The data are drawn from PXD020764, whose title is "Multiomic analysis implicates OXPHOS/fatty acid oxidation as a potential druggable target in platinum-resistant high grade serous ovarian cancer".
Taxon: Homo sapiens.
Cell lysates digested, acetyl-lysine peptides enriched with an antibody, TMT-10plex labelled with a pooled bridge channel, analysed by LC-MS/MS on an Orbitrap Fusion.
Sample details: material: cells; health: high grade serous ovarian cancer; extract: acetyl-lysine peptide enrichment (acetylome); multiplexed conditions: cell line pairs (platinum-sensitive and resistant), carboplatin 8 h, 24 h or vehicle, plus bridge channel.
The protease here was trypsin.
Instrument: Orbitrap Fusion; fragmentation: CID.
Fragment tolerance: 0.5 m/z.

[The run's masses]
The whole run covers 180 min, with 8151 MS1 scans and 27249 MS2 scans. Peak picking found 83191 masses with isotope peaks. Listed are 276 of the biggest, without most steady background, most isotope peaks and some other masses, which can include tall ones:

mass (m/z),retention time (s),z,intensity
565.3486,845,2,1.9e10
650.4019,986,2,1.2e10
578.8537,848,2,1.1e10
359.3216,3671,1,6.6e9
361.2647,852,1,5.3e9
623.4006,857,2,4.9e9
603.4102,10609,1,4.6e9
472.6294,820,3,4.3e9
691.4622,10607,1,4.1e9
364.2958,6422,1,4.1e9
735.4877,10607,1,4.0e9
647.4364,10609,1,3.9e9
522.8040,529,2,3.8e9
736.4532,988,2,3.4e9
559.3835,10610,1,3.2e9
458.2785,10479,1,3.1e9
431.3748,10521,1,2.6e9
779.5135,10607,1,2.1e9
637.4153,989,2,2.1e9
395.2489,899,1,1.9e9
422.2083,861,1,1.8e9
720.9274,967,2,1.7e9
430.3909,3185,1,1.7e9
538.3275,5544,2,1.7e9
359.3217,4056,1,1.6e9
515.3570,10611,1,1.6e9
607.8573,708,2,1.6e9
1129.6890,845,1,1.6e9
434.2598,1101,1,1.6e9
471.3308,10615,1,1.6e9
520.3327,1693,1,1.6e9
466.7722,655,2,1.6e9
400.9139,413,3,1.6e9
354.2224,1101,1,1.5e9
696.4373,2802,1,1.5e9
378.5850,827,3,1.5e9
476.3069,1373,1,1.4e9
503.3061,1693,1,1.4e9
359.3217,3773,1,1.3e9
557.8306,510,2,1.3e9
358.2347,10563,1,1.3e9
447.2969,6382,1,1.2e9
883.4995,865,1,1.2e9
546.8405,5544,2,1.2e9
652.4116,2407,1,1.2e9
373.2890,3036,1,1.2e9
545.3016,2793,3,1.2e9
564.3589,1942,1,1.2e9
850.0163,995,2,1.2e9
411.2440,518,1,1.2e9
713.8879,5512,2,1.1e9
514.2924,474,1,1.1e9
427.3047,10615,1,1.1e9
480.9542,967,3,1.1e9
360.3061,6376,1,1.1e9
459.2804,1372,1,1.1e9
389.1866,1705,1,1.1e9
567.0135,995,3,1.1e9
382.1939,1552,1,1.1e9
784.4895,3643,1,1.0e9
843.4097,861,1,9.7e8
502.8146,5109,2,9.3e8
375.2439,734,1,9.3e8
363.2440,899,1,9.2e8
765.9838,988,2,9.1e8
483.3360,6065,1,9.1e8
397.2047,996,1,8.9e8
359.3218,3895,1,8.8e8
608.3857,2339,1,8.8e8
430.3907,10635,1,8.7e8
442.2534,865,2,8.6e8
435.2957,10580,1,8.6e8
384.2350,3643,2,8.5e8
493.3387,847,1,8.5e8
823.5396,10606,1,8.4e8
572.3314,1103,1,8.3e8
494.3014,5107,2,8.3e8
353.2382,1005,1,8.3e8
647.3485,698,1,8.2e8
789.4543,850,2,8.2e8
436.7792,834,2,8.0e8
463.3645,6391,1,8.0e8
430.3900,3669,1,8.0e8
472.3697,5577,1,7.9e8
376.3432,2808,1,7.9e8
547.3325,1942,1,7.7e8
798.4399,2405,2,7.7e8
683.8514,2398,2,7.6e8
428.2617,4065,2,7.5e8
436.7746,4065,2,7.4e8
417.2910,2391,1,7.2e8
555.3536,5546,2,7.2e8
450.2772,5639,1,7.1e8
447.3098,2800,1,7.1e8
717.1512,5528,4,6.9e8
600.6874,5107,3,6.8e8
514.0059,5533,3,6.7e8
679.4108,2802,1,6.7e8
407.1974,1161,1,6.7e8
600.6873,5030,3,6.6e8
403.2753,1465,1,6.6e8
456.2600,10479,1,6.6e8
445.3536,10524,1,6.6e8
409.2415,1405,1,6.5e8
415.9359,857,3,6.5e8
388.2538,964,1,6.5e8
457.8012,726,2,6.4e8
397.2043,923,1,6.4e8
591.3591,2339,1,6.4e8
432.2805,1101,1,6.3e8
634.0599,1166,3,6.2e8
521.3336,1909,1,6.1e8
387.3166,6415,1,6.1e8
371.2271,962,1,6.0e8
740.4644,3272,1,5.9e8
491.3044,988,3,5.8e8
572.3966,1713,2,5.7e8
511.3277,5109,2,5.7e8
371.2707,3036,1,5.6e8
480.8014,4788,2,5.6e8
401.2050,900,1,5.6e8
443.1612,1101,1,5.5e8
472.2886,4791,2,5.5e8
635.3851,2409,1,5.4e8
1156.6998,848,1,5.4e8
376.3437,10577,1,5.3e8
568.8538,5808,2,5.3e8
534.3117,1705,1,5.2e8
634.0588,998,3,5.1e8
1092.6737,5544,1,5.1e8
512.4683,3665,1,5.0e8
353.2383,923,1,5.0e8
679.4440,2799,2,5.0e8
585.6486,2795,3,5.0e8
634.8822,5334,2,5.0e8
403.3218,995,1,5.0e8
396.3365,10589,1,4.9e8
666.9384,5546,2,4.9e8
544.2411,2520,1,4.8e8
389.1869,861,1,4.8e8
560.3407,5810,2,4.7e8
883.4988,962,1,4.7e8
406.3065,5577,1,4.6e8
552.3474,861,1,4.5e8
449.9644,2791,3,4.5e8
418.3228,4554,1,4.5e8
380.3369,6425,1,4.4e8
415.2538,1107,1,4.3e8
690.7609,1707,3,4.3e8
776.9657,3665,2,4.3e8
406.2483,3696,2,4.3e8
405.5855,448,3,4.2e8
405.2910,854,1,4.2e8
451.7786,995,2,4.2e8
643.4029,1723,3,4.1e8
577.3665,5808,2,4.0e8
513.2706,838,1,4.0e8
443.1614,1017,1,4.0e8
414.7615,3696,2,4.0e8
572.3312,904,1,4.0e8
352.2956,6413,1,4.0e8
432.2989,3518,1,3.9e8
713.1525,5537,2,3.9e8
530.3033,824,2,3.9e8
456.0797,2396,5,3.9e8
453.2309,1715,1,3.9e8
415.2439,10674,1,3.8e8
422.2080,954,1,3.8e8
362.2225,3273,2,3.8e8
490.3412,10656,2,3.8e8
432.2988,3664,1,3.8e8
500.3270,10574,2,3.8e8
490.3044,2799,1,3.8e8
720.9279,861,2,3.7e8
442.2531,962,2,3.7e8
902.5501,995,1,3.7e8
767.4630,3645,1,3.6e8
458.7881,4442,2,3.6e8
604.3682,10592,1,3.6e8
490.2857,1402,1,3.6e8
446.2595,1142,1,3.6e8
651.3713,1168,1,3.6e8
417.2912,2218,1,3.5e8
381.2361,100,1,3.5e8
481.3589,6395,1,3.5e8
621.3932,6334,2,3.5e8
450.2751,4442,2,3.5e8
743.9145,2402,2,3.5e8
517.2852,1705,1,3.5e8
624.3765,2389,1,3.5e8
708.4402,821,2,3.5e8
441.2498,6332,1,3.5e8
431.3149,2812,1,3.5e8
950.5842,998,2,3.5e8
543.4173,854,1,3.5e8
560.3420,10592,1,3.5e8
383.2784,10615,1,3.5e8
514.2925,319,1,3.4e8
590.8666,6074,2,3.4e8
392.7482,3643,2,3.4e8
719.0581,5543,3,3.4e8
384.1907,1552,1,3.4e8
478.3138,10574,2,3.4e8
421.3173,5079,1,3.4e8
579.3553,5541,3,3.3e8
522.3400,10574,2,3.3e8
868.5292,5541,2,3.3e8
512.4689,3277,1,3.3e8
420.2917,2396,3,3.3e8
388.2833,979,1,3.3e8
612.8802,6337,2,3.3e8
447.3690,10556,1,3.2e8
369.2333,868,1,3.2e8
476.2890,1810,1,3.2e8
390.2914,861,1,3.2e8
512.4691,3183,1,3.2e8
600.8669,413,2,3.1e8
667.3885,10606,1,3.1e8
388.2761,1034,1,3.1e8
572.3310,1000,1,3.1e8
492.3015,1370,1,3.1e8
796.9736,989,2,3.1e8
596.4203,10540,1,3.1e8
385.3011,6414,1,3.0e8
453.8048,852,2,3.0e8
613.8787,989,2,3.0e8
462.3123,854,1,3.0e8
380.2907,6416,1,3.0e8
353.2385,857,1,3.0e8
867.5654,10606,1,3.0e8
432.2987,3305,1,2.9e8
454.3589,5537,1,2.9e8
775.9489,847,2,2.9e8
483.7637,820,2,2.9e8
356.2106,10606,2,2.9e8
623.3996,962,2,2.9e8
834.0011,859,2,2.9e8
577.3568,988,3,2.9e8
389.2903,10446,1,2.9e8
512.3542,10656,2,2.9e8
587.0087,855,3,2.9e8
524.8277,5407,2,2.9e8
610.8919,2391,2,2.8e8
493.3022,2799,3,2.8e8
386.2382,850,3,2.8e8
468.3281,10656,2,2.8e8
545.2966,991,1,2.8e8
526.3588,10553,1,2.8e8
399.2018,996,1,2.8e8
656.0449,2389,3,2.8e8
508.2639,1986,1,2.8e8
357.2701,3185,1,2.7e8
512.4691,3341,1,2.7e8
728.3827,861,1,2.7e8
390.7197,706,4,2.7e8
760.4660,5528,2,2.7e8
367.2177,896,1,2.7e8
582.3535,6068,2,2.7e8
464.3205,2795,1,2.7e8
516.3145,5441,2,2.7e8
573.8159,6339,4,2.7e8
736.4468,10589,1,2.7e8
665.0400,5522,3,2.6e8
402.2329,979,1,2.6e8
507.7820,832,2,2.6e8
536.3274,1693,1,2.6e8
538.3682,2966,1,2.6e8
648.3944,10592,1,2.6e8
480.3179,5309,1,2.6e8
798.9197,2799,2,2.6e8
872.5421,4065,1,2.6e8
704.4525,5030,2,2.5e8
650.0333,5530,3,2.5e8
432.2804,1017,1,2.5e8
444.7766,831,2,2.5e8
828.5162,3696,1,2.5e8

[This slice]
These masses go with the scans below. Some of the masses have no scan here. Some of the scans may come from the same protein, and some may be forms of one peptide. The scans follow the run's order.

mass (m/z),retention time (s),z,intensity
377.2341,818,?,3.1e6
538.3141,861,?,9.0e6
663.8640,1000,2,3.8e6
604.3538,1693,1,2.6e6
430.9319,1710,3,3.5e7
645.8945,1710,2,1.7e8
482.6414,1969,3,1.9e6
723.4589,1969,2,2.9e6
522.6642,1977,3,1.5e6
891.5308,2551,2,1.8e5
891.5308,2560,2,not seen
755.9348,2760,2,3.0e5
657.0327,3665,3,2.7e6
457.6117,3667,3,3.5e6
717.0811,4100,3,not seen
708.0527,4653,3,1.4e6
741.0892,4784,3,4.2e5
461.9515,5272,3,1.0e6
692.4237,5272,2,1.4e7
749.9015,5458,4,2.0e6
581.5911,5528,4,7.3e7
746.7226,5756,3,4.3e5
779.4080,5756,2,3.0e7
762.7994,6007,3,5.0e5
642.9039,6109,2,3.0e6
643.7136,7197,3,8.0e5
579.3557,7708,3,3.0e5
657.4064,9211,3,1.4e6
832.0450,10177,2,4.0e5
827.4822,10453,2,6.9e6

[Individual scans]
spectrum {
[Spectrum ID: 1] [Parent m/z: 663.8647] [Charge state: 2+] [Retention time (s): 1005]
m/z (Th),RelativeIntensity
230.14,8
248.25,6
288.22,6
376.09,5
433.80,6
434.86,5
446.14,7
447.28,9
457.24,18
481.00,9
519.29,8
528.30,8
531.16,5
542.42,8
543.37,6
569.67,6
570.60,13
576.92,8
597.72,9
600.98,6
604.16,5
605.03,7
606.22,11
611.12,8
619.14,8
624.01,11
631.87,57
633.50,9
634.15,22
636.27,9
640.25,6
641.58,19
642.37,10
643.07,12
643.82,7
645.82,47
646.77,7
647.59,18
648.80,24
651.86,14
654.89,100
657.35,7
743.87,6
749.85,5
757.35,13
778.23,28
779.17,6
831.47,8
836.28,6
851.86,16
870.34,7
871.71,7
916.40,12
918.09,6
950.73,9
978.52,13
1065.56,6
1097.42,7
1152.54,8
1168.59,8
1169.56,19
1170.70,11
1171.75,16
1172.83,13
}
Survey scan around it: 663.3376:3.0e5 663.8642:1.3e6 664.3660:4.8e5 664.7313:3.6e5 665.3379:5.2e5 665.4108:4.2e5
Proposed sequence: (+229.16)-GK(+42.01)LSSSFSSR [very strong, 99%]
Ion assignments: 457.24 is b2, 542.42 is a3, 570.60 is b3, 640.25 is b4-NH3, 654.89 is precursor-H2O^2+, 657.35 is b4, 757.35 is y7, 831.47 is b6, 870.34 is y8, 978.52 is b7, 1065.56 is b8, 1152.54 is b9

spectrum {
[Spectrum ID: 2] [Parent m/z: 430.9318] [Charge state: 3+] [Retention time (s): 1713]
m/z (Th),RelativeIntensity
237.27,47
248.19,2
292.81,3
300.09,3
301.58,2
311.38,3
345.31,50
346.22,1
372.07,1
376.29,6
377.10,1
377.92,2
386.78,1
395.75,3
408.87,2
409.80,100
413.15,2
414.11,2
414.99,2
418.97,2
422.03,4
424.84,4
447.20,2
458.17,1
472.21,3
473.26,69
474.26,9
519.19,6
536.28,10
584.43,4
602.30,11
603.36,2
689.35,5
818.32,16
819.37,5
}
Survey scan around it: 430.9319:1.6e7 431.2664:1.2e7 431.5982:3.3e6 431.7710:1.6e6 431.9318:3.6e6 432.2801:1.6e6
Proposed sequence: (+229.16)-AAFK(+42.01)EPK(+229.16) [very strong, 98%]
Ion assignments: 237.27 is y2^2+, 345.31 is b4^2+, 376.29 is y1, 377.10 is y1 iso1, 409.80 is b5^2+, 473.26 is y2, 474.26 is y2 iso1, 519.19 is b3, 584.43 is y3-H2O, 602.30 is y3, 603.36 is y3 iso1, 689.35 is b4, 818.32 is b5, 819.37 is b5 iso1

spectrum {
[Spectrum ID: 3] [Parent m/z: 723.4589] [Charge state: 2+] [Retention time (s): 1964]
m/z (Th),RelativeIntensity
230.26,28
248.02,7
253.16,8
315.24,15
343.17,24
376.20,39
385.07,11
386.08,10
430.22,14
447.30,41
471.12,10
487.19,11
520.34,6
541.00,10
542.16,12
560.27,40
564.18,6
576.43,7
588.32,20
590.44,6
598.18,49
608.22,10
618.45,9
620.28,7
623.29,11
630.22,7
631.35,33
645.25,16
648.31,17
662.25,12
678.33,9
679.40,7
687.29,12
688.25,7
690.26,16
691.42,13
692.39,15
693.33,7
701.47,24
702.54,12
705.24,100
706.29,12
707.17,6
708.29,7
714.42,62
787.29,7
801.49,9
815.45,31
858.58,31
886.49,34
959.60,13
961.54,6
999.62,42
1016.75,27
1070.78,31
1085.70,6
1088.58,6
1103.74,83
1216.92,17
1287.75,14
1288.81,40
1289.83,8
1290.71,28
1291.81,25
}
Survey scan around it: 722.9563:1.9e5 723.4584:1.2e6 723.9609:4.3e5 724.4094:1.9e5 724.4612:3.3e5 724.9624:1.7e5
Proposed sequence: (+229.16)-ISGTGK(+42.01)ALAK(+229.16) [very strong, 99%]
Ion assignments: 315.24 is a1, 343.17 is b1, 376.20 is y1, 430.22 is b2, 447.30 is y2, 487.19 is b3, 560.27 is y3, 588.32 is b4, 631.35 is y4, 645.25 is b5, 714.42 is precursor-H2O^2+, 801.49 is y5, 815.45 is b6, 858.58 is y6, 886.49 is b7, 959.60 is y7, 999.62 is b8, 1016.75 is y8, 1070.78 is b9, 1085.70 is y9-H2O, 1103.74 is y9

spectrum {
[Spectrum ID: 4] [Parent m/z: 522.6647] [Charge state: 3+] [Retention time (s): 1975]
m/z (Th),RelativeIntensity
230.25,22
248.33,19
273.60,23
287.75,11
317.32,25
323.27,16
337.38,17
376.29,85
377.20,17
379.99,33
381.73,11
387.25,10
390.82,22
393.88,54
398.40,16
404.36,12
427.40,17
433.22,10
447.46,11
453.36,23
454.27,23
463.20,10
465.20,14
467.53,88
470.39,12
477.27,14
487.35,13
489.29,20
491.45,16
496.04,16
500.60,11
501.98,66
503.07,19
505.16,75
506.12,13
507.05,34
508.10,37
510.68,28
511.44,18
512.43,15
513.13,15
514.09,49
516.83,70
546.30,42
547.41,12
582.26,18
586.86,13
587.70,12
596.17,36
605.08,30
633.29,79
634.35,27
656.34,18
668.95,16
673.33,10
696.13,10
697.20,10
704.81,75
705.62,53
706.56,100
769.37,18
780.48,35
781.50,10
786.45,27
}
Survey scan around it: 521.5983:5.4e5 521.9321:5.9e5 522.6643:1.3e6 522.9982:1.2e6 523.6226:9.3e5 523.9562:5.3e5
Proposed sequence: (+229.16)-RTSVLFSK(+42.01)K(+229.16) [very strong, 99%]
Ion assignments: 287.75 is b3^2+, 317.32 is y3^2+, 337.38 is b4^2+, 376.29 is y1, 377.20 is y1 iso1, 390.82 is y4^2+, 393.88 is b5^2+, 447.46 is y5^2+, 467.53 is b6^2+, 487.35 is b2, 510.68 is b7^2+, 516.83 is precursor-H2O^3+, 546.30 is y2, 547.41 is y2 iso1, 596.17 is b8^2+, 633.29 is y3, 634.35 is y3 iso1, 673.33 is b4, 780.48 is y4, 781.50 is y4 iso1, 786.45 is b5

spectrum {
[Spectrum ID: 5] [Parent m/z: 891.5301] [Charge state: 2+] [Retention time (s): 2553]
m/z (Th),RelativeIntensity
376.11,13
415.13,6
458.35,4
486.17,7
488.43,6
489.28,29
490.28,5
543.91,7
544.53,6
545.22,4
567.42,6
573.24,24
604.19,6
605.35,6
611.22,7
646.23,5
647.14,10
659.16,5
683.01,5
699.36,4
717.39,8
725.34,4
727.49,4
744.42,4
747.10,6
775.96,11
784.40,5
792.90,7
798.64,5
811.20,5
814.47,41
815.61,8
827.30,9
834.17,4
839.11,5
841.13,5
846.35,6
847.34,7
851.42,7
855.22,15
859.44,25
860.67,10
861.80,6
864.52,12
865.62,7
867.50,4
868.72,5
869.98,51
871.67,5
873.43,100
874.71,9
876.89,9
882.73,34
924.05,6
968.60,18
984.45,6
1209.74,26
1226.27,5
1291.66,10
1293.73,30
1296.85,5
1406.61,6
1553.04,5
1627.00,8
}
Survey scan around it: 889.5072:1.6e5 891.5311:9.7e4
Proposed sequence: (+229.16)-ANASPQK(+42.01)PLDLK(+229.16) [very strong, 99%]
Ion assignments: 376.11 is y1, 415.13 is b2, 458.35 is a3, 486.17 is b3, 489.28 is y2, 490.28 is y2 iso1, 545.22 is a4, 573.24 is b4, 604.19 is y3, 699.36 is y4-H2O, 717.39 is y4, 814.47 is y5, 815.61 is y5 iso1, 882.73 is precursor-H2O^2+, 968.60 is b7, 1209.74 is y8, 1293.73 is b10, 1296.85 is y9, 1406.61 is b11

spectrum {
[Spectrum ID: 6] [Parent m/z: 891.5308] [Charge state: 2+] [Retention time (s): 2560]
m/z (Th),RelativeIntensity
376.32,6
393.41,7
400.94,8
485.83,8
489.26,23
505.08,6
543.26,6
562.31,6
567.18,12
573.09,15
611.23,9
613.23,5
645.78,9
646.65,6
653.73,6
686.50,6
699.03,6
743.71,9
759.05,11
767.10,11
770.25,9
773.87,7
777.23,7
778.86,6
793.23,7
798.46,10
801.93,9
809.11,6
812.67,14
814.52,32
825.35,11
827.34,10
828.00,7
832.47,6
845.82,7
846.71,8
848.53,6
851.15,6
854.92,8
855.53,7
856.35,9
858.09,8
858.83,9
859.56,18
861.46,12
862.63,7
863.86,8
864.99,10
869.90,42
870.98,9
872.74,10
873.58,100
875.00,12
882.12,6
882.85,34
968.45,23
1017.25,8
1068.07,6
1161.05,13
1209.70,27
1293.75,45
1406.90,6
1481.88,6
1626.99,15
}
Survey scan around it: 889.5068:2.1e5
Same precursor as scan 5 and at about the same time. The peaks in common include that scan's b4, b7, b10, b11, y1, y2, y5 and y8.
Proposed sequence: (+229.16)-ANASPQK(+42.01)PLDLK(+229.16) [very strong, 99%]
Ion assignments: 376.32 is y1, 489.26 is y2, 573.09 is b4, 798.46 is b6, 814.52 is y5, 882.85 is precursor-H2O^2+, 968.45 is b7, 1209.70 is y8, 1293.75 is b10, 1406.90 is b11, 1481.88 is y11

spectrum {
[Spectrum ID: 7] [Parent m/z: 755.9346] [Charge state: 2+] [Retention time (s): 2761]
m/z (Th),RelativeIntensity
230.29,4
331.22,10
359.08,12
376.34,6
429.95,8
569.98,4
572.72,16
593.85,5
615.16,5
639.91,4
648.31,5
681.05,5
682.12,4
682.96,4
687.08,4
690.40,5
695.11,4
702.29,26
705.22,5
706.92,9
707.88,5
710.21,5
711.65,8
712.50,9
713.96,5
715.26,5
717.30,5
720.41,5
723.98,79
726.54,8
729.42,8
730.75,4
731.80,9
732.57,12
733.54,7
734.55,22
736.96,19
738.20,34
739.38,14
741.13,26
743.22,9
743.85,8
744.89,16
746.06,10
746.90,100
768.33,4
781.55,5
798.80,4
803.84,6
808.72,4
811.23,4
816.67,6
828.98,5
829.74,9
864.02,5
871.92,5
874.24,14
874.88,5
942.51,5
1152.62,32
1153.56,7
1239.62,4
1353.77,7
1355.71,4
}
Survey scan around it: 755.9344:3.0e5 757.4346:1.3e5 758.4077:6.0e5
Proposed sequence: (+229.16)-EPIIC(+57.02)K(+42.01)NIPR [strong, 90%]
Ion assignments: 331.22 is a1, 359.08 is b1, 746.90 is precursor-H2O^2+, 942.51 is y7, 1152.62 is y9, 1153.56 is y9 iso1, 1239.62 is b8

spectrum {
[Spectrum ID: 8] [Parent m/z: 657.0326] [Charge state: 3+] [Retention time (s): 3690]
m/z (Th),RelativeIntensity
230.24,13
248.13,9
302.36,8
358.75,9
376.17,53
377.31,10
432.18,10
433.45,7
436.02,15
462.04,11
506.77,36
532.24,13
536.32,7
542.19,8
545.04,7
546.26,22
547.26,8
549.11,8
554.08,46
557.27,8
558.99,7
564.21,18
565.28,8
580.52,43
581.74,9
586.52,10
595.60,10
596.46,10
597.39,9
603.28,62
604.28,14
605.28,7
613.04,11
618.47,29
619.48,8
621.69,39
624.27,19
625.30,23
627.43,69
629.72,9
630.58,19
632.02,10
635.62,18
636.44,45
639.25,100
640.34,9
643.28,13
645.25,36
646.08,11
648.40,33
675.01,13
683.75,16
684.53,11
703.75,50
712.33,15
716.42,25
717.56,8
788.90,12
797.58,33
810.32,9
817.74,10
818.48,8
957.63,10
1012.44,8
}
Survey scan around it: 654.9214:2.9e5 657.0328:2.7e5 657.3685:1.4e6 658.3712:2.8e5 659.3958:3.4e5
Proposed sequence: (+229.16)-LFQSDTNAM(+15.99)LGK(+42.01)K(+229.16) [very strong, 99%]
Ion assignments: 302.36 is y3^2+, 358.75 is y4^2+, 376.17 is y1, 377.31 is y1 iso1, 432.18 is y5^2+, 546.26 is y2, 547.26 is y2 iso1, 554.08 is b8^2+, 603.28 is y3, 604.28 is y3 iso1, 627.43 is b9^2+, 683.75 is b10^2+, 712.33 is b11^2+, 716.42 is y4, 717.56 is y4 iso1, 797.58 is b12^2+

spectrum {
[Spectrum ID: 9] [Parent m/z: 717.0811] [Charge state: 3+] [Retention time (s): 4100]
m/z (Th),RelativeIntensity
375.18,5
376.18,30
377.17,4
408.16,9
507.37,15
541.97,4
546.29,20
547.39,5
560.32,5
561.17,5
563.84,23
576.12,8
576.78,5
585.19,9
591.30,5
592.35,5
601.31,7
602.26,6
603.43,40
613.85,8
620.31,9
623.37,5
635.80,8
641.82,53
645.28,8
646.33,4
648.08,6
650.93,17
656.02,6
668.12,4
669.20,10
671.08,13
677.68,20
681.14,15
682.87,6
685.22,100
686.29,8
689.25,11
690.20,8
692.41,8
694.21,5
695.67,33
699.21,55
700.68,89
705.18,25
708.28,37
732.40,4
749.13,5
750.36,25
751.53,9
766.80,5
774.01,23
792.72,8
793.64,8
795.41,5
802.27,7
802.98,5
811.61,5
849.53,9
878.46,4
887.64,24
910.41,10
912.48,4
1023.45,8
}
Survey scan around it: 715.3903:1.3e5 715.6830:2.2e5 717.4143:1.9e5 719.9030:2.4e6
Proposed sequence: (+229.16)-QQEPVTSTSLVFGK(+42.01)K(+229.16) [very strong, 99%]
Ion assignments: 376.18 is y1, 377.17 is y1 iso1, 546.29 is y2, 547.39 is y2 iso1, 576.12 is y8^2+, 603.43 is y3, 641.82 is b10-H2O^2+, 650.93 is b10^2+, 700.68 is b11^2+, 732.40 is y4-H2O, 750.36 is y4, 751.53 is y4 iso1, 774.01 is b12^2+, 849.53 is y5, 887.64 is b14^2+ or y14-H2O^2+, 912.48 is b6

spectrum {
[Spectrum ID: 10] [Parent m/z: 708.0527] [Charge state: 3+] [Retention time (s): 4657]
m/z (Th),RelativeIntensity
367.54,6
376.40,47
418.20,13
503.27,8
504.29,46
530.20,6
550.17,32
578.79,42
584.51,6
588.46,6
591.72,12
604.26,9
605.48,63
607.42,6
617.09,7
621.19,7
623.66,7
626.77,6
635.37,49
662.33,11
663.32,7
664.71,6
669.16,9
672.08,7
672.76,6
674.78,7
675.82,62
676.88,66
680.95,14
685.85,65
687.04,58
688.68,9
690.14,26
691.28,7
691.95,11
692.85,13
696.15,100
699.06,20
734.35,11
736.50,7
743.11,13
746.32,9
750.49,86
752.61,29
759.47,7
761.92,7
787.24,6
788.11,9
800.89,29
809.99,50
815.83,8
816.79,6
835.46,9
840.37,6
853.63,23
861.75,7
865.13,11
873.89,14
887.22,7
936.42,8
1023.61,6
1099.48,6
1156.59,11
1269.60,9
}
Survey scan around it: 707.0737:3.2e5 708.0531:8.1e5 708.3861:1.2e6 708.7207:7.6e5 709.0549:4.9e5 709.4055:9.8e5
Proposed sequence: (+229.16)-YK(+42.01)VC(+57.02)NYGLTFTQK(+229.16) [very strong, 99%]
Ion assignments: 376.40 is y1, 504.29 is y2, 550.17 is b6^2+, 578.79 is b7^2+, 588.46 is y3-NH3, 605.48 is y3, 635.37 is b8^2+, 662.33 is b3, 685.85 is b9^2+, 750.49 is b10-H2O^2+, 752.61 is y4, 759.47 is b10^2+, 809.99 is b11^2+, 835.46 is y5-H2O, 853.63 is y5, 865.13 is b12-H2O^2+, 873.89 is b12^2+, 936.42 is b5, 1023.61 is y7, 1099.48 is b6, 1156.59 is b7, 1269.60 is b8

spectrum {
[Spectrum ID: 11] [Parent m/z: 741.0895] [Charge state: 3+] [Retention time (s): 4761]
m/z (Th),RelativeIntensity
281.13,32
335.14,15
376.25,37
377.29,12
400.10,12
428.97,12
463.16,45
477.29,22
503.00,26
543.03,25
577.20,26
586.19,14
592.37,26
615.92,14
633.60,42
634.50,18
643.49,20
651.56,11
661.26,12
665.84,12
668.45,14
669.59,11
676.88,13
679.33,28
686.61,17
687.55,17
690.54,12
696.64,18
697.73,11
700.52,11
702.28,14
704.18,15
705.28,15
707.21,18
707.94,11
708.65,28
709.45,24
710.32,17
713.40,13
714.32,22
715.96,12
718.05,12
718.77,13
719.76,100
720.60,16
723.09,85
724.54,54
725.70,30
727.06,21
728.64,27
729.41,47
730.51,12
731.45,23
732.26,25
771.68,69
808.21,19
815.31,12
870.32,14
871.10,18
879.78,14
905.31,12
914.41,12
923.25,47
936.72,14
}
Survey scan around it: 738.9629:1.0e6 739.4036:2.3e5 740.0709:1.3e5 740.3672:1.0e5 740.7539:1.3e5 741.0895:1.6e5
Proposed sequence: (+229.16)-SVNIASK(+42.01)LSLQESESK(+229.16) via the M+1 peak [very strong, 99%]
Ion assignments: 376.25 is y1, 377.29 is y1 iso1, 463.16 is y2, 543.03 is b8^2+, 592.37 is y3, 679.33 is y4, 707.21 is b11^2+, 714.32 is b5, 771.68 is b12^2+, 808.21 is y5, 879.78 is b14^2+, 923.25 is b15^2+

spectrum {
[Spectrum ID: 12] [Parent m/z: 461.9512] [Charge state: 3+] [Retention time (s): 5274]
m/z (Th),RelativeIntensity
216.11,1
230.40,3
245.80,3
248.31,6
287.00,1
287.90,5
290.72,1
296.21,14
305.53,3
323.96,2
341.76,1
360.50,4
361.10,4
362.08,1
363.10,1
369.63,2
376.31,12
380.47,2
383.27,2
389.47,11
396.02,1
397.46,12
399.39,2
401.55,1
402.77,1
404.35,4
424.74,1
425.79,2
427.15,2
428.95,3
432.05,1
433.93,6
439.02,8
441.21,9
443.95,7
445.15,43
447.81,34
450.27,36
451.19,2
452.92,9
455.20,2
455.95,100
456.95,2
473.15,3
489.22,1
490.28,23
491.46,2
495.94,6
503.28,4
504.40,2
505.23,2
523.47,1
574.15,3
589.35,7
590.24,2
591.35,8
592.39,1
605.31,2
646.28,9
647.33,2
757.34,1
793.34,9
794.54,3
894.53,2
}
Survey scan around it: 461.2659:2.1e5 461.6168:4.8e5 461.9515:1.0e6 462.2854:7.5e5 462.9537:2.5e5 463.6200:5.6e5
Proposed sequence: (+229.16)-FLVGFTNK(+229.16) [very strong, 99%]
Ion assignments: 296.21 is y3^2+, 369.63 is y4^2+, 376.31 is y1, 389.47 is y5-H2O^2+, 397.46 is b5^2+, 447.81 is y6^2+ or b6^2+, 455.95 is precursor-H2O^3+, 490.28 is y2 or b2, 589.35 is b3, 590.24 is b3 iso1, 591.35 is y3, 592.39 is y3 iso1, 646.28 is b4, 647.33 is b4 iso1, 793.34 is b5, 794.54 is b5 iso1

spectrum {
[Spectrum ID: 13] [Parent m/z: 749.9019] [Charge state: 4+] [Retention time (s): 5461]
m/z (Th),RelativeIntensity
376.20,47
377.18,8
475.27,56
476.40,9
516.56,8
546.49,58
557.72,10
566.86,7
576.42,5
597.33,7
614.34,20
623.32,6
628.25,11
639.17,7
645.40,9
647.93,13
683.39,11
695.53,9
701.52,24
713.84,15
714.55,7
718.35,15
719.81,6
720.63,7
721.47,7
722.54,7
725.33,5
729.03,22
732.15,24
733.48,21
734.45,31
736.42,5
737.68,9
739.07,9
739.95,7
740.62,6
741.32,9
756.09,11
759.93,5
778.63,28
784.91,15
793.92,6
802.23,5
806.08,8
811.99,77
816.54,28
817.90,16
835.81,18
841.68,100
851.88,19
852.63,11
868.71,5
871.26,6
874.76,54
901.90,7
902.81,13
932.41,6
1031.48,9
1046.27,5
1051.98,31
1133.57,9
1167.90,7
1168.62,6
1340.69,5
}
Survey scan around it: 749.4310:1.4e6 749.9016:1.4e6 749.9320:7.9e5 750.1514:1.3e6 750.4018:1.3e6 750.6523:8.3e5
Proposed sequence: (+229.16)-DQTDDQVTIDSALATQK(+42.01)YSVAVK(+229.16) [very strong, 99%]
Ion assignments: 376.20 is y1, 377.18 is y1 iso1, 475.27 is y2, 476.40 is y2 iso1, 546.49 is y3 or y13^3+, 597.33 is y8^2+, 645.40 is y4, 647.93 is y9^2+, 714.55 is y5-H2O, 759.93 is b12^2+, 816.54 is b13^2+, 851.88 is b14^2+, 902.81 is b15^2+, 932.41 is b6, 1031.48 is b7, 1051.98 is b17^2+

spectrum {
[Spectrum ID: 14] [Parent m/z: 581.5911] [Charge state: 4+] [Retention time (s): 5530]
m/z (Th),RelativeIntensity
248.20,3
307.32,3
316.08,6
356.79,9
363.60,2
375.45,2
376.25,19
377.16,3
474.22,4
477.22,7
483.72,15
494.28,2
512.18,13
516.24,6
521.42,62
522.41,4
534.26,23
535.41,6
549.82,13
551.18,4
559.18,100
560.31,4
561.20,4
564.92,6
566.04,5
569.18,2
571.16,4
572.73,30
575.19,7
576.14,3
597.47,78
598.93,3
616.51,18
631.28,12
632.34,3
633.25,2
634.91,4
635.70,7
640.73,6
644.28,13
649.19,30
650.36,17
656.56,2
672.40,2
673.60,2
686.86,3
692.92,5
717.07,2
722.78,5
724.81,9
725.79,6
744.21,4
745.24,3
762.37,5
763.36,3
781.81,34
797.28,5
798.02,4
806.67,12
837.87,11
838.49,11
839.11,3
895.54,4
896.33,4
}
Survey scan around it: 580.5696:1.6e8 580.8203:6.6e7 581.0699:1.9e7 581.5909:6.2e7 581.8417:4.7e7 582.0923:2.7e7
Proposed sequence: no reliable match

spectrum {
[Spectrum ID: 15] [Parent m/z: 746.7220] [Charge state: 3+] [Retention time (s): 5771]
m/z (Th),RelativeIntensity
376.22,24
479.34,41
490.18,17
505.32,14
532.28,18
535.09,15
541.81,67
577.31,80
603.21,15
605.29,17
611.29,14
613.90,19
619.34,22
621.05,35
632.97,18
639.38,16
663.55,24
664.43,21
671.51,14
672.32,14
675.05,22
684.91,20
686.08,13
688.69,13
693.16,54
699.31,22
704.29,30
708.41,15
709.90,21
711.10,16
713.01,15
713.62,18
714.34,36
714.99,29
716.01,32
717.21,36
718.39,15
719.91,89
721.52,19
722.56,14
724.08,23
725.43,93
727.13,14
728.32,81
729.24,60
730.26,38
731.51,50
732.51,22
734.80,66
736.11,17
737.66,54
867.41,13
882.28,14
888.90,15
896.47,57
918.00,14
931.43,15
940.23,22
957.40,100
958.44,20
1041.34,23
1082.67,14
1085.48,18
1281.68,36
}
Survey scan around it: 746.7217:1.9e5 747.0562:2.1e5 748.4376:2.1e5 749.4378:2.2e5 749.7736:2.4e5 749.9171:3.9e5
Proposed sequence: (+229.16)-VYIGSFWAQPLQNTDNR [strong, 90%]
Ion assignments: 479.34 is y8^2+, 505.32 is y4, 577.31 is b8^2+ or a3, 605.29 is b3, 619.34 is y5, 737.66 is b11-H2O^2+, 867.41 is b13^2+, 896.47 is b6, 918.00 is b14^2+, 957.40 is y8, 958.44 is y8 iso1, 1082.67 is b7, 1085.48 is y9, 1281.68 is b9

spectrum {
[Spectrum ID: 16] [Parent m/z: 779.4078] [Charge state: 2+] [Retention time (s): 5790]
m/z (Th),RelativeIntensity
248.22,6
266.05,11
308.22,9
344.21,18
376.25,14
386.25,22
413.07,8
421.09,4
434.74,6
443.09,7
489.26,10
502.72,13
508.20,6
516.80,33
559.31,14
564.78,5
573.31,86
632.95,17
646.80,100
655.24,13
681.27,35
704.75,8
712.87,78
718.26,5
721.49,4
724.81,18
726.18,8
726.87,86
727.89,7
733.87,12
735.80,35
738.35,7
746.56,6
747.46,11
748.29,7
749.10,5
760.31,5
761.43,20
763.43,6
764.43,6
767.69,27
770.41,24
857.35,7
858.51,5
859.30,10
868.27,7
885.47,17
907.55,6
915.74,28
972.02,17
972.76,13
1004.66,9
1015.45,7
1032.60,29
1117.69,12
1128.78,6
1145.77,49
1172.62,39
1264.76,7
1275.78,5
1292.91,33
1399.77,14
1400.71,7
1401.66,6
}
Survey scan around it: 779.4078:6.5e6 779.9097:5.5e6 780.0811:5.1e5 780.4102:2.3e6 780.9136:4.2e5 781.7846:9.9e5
Proposed sequence: none found

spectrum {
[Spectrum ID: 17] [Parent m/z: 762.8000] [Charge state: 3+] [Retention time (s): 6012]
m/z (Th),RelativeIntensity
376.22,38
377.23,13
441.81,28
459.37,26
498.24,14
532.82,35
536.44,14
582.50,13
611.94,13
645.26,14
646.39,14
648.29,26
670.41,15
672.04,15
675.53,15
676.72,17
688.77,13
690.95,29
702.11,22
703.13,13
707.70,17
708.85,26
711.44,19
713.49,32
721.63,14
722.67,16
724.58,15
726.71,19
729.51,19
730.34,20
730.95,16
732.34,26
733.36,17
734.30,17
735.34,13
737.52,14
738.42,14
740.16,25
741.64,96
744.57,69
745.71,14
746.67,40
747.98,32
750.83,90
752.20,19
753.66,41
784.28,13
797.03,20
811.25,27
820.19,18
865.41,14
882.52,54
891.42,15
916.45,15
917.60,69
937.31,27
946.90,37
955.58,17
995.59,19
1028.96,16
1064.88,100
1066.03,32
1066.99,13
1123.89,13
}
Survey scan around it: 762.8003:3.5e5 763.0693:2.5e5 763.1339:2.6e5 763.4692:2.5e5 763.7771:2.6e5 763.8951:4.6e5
Proposed sequence: (+229.16)-AIYAYALQVFPSK(+229.16)K(+229.16) [very strong, 99%]
Ion assignments: 376.22 is y1, 377.23 is y1 iso1, 498.24 is b7^2+, 532.82 is y5^2+, 582.50 is y6^2+, 611.94 is b9^2+, 646.39 is y7^2+, 648.29 is b4, 738.42 is y9^2+, 820.19 is y10^2+, 882.52 is b6, 917.60 is y4, 937.31 is y12^2+, 995.59 is b7, 1064.88 is y5, 1066.03 is y5 iso1

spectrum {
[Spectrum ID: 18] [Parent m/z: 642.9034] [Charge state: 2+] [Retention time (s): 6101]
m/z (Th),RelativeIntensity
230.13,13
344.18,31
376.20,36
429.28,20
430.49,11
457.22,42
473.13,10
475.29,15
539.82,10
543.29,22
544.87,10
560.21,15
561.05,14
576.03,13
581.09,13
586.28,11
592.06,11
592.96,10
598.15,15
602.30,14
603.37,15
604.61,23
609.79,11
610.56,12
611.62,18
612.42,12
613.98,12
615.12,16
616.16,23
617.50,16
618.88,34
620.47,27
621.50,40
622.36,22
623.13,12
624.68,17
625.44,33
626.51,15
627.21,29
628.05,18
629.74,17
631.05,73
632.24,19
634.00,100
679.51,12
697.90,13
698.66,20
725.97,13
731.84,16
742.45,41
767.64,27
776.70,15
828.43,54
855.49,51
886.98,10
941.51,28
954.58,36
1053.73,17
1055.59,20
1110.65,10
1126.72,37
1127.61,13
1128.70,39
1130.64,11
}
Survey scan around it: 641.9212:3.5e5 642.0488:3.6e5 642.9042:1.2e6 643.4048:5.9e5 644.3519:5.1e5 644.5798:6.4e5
Proposed sequence: (+229.16)-NLWVLVVGR [very strong, 99%]
Ion assignments: 344.18 is b1, 429.28 is a2, 457.22 is b2, 543.29 is y5, 634.00 is precursor-H2O^2+, 742.45 is b4, 828.43 is y7, 855.49 is b5, 941.51 is y8, 954.58 is b6, 1053.73 is b7, 1110.65 is b8

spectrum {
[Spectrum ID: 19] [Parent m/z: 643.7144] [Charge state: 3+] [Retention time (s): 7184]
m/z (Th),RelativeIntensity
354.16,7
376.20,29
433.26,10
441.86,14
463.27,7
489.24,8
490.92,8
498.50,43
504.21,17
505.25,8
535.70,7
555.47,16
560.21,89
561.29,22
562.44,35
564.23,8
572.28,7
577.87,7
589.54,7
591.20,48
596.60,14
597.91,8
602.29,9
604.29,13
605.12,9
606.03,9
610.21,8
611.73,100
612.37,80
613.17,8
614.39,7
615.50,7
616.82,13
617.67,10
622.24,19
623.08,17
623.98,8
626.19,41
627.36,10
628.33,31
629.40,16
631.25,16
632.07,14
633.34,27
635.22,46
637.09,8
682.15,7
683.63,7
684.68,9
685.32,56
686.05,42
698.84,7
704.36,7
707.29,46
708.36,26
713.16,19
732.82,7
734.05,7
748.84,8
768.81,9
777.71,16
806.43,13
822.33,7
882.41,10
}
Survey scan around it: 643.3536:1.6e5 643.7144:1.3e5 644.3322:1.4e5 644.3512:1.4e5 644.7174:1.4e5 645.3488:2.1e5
Against scan 17, this peptide measures about 357.26 Da lighter. Recurring here: that scan's b6, b7^2+, b9^2+ and y1. Moved by the same mass, divided by the ion's charge: that scan's y4 to 560.21 (y3 here), y5 to 707.29 (y4 here), y5^2+ to 354.16 (y4^2+ here).
Proposed sequence: (+229.16)-AIYAYALQVFPSK(+229.16) [strong, 90%]
Ion assignments: 354.16 is y4^2+, 376.20 is y1, 441.86 is b6^2+, 463.27 is y2, 498.50 is b7^2+, 560.21 is y3, 561.29 is y3 iso1, 562.44 is b8^2+, 611.73 is b9^2+, 685.32 is b10^2+, 707.29 is y4, 708.36 is y4 iso1, 806.43 is y5, 882.41 is b6

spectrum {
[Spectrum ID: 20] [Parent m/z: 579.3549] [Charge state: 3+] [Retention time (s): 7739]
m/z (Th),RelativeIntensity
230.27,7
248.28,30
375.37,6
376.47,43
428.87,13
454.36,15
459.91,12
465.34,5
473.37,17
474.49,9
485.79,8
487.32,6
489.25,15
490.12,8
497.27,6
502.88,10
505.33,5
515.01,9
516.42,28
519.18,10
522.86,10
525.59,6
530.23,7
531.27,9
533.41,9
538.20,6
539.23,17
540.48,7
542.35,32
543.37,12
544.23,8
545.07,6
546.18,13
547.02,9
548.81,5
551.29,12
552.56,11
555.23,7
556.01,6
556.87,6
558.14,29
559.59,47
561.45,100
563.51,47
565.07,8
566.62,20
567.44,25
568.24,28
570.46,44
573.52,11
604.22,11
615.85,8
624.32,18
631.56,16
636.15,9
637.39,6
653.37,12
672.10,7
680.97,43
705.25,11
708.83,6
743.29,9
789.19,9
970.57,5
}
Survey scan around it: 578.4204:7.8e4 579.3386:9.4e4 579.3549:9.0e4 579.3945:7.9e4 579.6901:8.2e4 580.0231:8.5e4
Proposed sequence: (+229.16)-PFGLVINLNYK(+229.16) [very strong, 99%]
Ion assignments: 376.47 is y1, 428.87 is b6^2+, 485.79 is b7^2+, 497.27 is y6^2+, 531.27 is b3, 533.41 is b8-H2O^2+, 539.23 is y2, 542.35 is b8^2+, 573.52 is precursor-H2O^3+, 653.37 is y3, 672.10 is b10-H2O^2+, 680.97 is b10^2+, 743.29 is b5, 970.57 is b7

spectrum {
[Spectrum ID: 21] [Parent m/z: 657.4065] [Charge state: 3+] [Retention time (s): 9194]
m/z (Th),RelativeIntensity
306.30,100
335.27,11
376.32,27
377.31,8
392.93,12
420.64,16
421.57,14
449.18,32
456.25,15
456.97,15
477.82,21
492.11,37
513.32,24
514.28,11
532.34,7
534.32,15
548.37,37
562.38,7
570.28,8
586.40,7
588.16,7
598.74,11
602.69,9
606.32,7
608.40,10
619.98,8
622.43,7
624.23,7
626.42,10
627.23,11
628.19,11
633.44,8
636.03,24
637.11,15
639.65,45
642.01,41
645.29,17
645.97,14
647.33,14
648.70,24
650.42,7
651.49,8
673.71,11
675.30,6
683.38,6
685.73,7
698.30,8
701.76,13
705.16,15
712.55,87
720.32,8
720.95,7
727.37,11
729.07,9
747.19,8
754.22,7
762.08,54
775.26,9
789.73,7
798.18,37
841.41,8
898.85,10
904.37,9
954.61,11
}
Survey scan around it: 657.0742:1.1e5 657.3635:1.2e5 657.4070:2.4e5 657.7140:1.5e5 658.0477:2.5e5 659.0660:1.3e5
Proposed sequence: (+229.16)-SRPIASILEEVK(+42.01)K(+229.16) [moderate, 70%]
Ion assignments: 376.32 is y1, 377.31 is y1 iso1, 456.25 is b2-NH3, 477.82 is b7^2+, 534.32 is b8^2+, 570.28 is b3, 598.74 is b9^2+, 645.29 is y3, 651.49 is precursor-H2O^3+, 683.38 is b4, 798.18 is b12^2+, 841.41 is b6, 954.61 is b7

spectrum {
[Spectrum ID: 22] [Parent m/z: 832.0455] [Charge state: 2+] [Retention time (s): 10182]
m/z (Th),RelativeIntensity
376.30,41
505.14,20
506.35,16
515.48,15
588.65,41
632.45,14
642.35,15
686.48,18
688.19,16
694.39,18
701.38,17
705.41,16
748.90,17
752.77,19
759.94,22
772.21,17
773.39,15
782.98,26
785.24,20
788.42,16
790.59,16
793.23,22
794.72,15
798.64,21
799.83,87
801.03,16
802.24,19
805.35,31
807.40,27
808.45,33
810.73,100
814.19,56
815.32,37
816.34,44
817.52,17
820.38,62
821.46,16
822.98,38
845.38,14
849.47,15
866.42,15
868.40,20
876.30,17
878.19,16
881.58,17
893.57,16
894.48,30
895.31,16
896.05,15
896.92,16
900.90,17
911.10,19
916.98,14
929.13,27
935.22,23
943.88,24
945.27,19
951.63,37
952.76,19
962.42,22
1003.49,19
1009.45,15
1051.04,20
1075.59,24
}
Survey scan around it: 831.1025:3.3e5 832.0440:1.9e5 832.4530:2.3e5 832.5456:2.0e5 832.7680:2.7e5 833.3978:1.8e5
Proposed sequence: (+229.16)-LLETYLILVK(+229.16) [strong, 90%]
Ion assignments: 376.30 is y1, 588.65 is y3, 686.48 is b4, 701.38 is y4, 822.98 is precursor-H2O^2+, 849.47 is b5, 962.42 is b6, 1075.59 is b7

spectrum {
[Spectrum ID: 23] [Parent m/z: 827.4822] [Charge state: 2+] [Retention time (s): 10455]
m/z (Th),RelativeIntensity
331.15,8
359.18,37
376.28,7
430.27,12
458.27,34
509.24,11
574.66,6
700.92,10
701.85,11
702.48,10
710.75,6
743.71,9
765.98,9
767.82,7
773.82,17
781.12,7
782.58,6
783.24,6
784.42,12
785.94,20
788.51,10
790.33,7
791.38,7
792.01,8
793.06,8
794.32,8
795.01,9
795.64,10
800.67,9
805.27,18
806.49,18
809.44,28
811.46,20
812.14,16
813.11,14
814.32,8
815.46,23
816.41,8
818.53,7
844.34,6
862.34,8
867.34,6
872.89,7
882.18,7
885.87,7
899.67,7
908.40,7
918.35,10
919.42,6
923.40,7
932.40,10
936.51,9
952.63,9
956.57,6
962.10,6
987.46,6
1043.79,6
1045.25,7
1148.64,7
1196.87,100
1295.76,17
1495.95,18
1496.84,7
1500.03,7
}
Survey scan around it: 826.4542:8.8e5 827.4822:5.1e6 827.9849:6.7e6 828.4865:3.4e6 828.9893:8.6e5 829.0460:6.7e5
Proposed sequence: (+229.16)-EVPFFSVLLFAR [very strong, 99%]
Ion assignments: 331.15 is a1, 359.18 is b1, 376.28 is y3-NH3, 430.27 is a2, 458.27 is b2, 702.48 is b4, 788.51 is y7-NH3, 805.27 is y7, 818.53 is precursor-H2O^2+, 936.51 is b6, 952.63 is y8, 1148.64 is b8, 1196.87 is y10, 1295.76 is y11

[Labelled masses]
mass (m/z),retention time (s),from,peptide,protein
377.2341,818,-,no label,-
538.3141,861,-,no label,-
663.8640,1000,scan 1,(+229.16)-GK(+42.01)LSSSFSSR,BAZ1A
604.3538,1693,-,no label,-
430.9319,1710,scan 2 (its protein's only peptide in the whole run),(+229.16)-AAFK(+42.01)EPK(+229.16),MLLT1 (rests on one peptide)
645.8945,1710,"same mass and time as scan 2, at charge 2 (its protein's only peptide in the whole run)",(+229.16)-AAFK(+42.01)EPK(+229.16),MLLT1 (rests on one peptide)
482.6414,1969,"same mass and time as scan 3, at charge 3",(+229.16)-ISGTGK(+42.01)ALAK(+229.16),NOP58
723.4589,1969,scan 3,(+229.16)-ISGTGK(+42.01)ALAK(+229.16),NOP58
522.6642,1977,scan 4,(+229.16)-RTSVLFSK(+42.01)K(+229.16),BRPF1
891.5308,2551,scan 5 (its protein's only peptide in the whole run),(+229.16)-ANASPQK(+42.01)PLDLK(+229.16),NCOR2 (rests on one peptide)
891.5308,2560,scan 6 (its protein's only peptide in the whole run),(+229.16)-ANASPQK(+42.01)PLDLK(+229.16),NCOR2 (rests on one peptide)
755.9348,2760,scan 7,(+229.16)-EPIIC(+57.02)K(+42.01)NIPR,IDH2
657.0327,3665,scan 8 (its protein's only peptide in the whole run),(+229.16)-LFQSDTNAM(+15.99)LGK(+42.01)K(+229.16),YEATS4 (rests on one peptide)
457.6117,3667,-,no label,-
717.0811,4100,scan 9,(+229.16)-QQEPVTSTSLVFGK(+42.01)K(+229.16),NUP153
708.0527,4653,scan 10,(+229.16)-YK(+42.01)VC(+57.02)NYGLTFTQK(+229.16),VDAC3
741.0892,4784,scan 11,(+229.16)-SVNIASK(+42.01)LSLQESESK(+229.16) via the M+1 peak,BAZ1A
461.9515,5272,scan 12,(+229.16)-FLVGFTNK(+229.16),SSR1
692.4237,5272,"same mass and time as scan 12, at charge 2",(+229.16)-FLVGFTNK(+229.16),SSR1
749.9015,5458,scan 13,(+229.16)-DQTDDQVTIDSALATQK(+42.01)YSVAVK(+229.16),IDH2
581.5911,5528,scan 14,no label,-
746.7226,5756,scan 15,(+229.16)-VYIGSFWAQPLQNTDNR,EHD4
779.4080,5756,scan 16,no label,-
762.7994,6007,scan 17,(+229.16)-AIYAYALQVFPSK(+229.16)K(+229.16),PRPF6
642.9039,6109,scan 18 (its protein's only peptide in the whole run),(+229.16)-NLWVLVVGR,CPM (rests on one peptide)
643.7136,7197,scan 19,(+229.16)-AIYAYALQVFPSK(+229.16),PRPF6
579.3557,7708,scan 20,(+229.16)-PFGLVINLNYK(+229.16),SSR1
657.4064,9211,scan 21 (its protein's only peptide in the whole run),(+229.16)-SRPIASILEEVK(+42.01)K(+229.16) (uncertain),"CDK5RAP1, if the peptide is right (rests on one peptide)"
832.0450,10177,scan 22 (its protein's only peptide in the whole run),(+229.16)-LLETYLILVK(+229.16),UTP20 (rests on one peptide)
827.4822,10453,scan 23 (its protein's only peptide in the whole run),(+229.16)-EVPFFSVLLFAR,OTULIN (rests on one peptide)

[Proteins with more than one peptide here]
- Scans 1 and 11: 2 peptides of Bromodomain adjacent to zinc finger domain protein 1A (BAZ1A, Q9NRL2). These scans cover residues 1276-1285 and 1390-1405 of its 1556 residues.
- Scans 7 and 13: 2 peptides of Isocitrate dehydrogenase [NADP], mitochondrial (IDH2, P48735). These scans cover residues 90-112 and 150-159 of its 452 residues.
- Scans 12 and 20: 2 peptides of Translocon-associated protein subunit alpha (SSR1, P43307). These scans cover residues 103-110 and 168-178 of its 286 residues.
- Scans 17 and 19: 2 peptides of Pre-mRNA-processing factor 6 (PRPF6, O94906). These scans cover residues 561-574 of its 941 residues.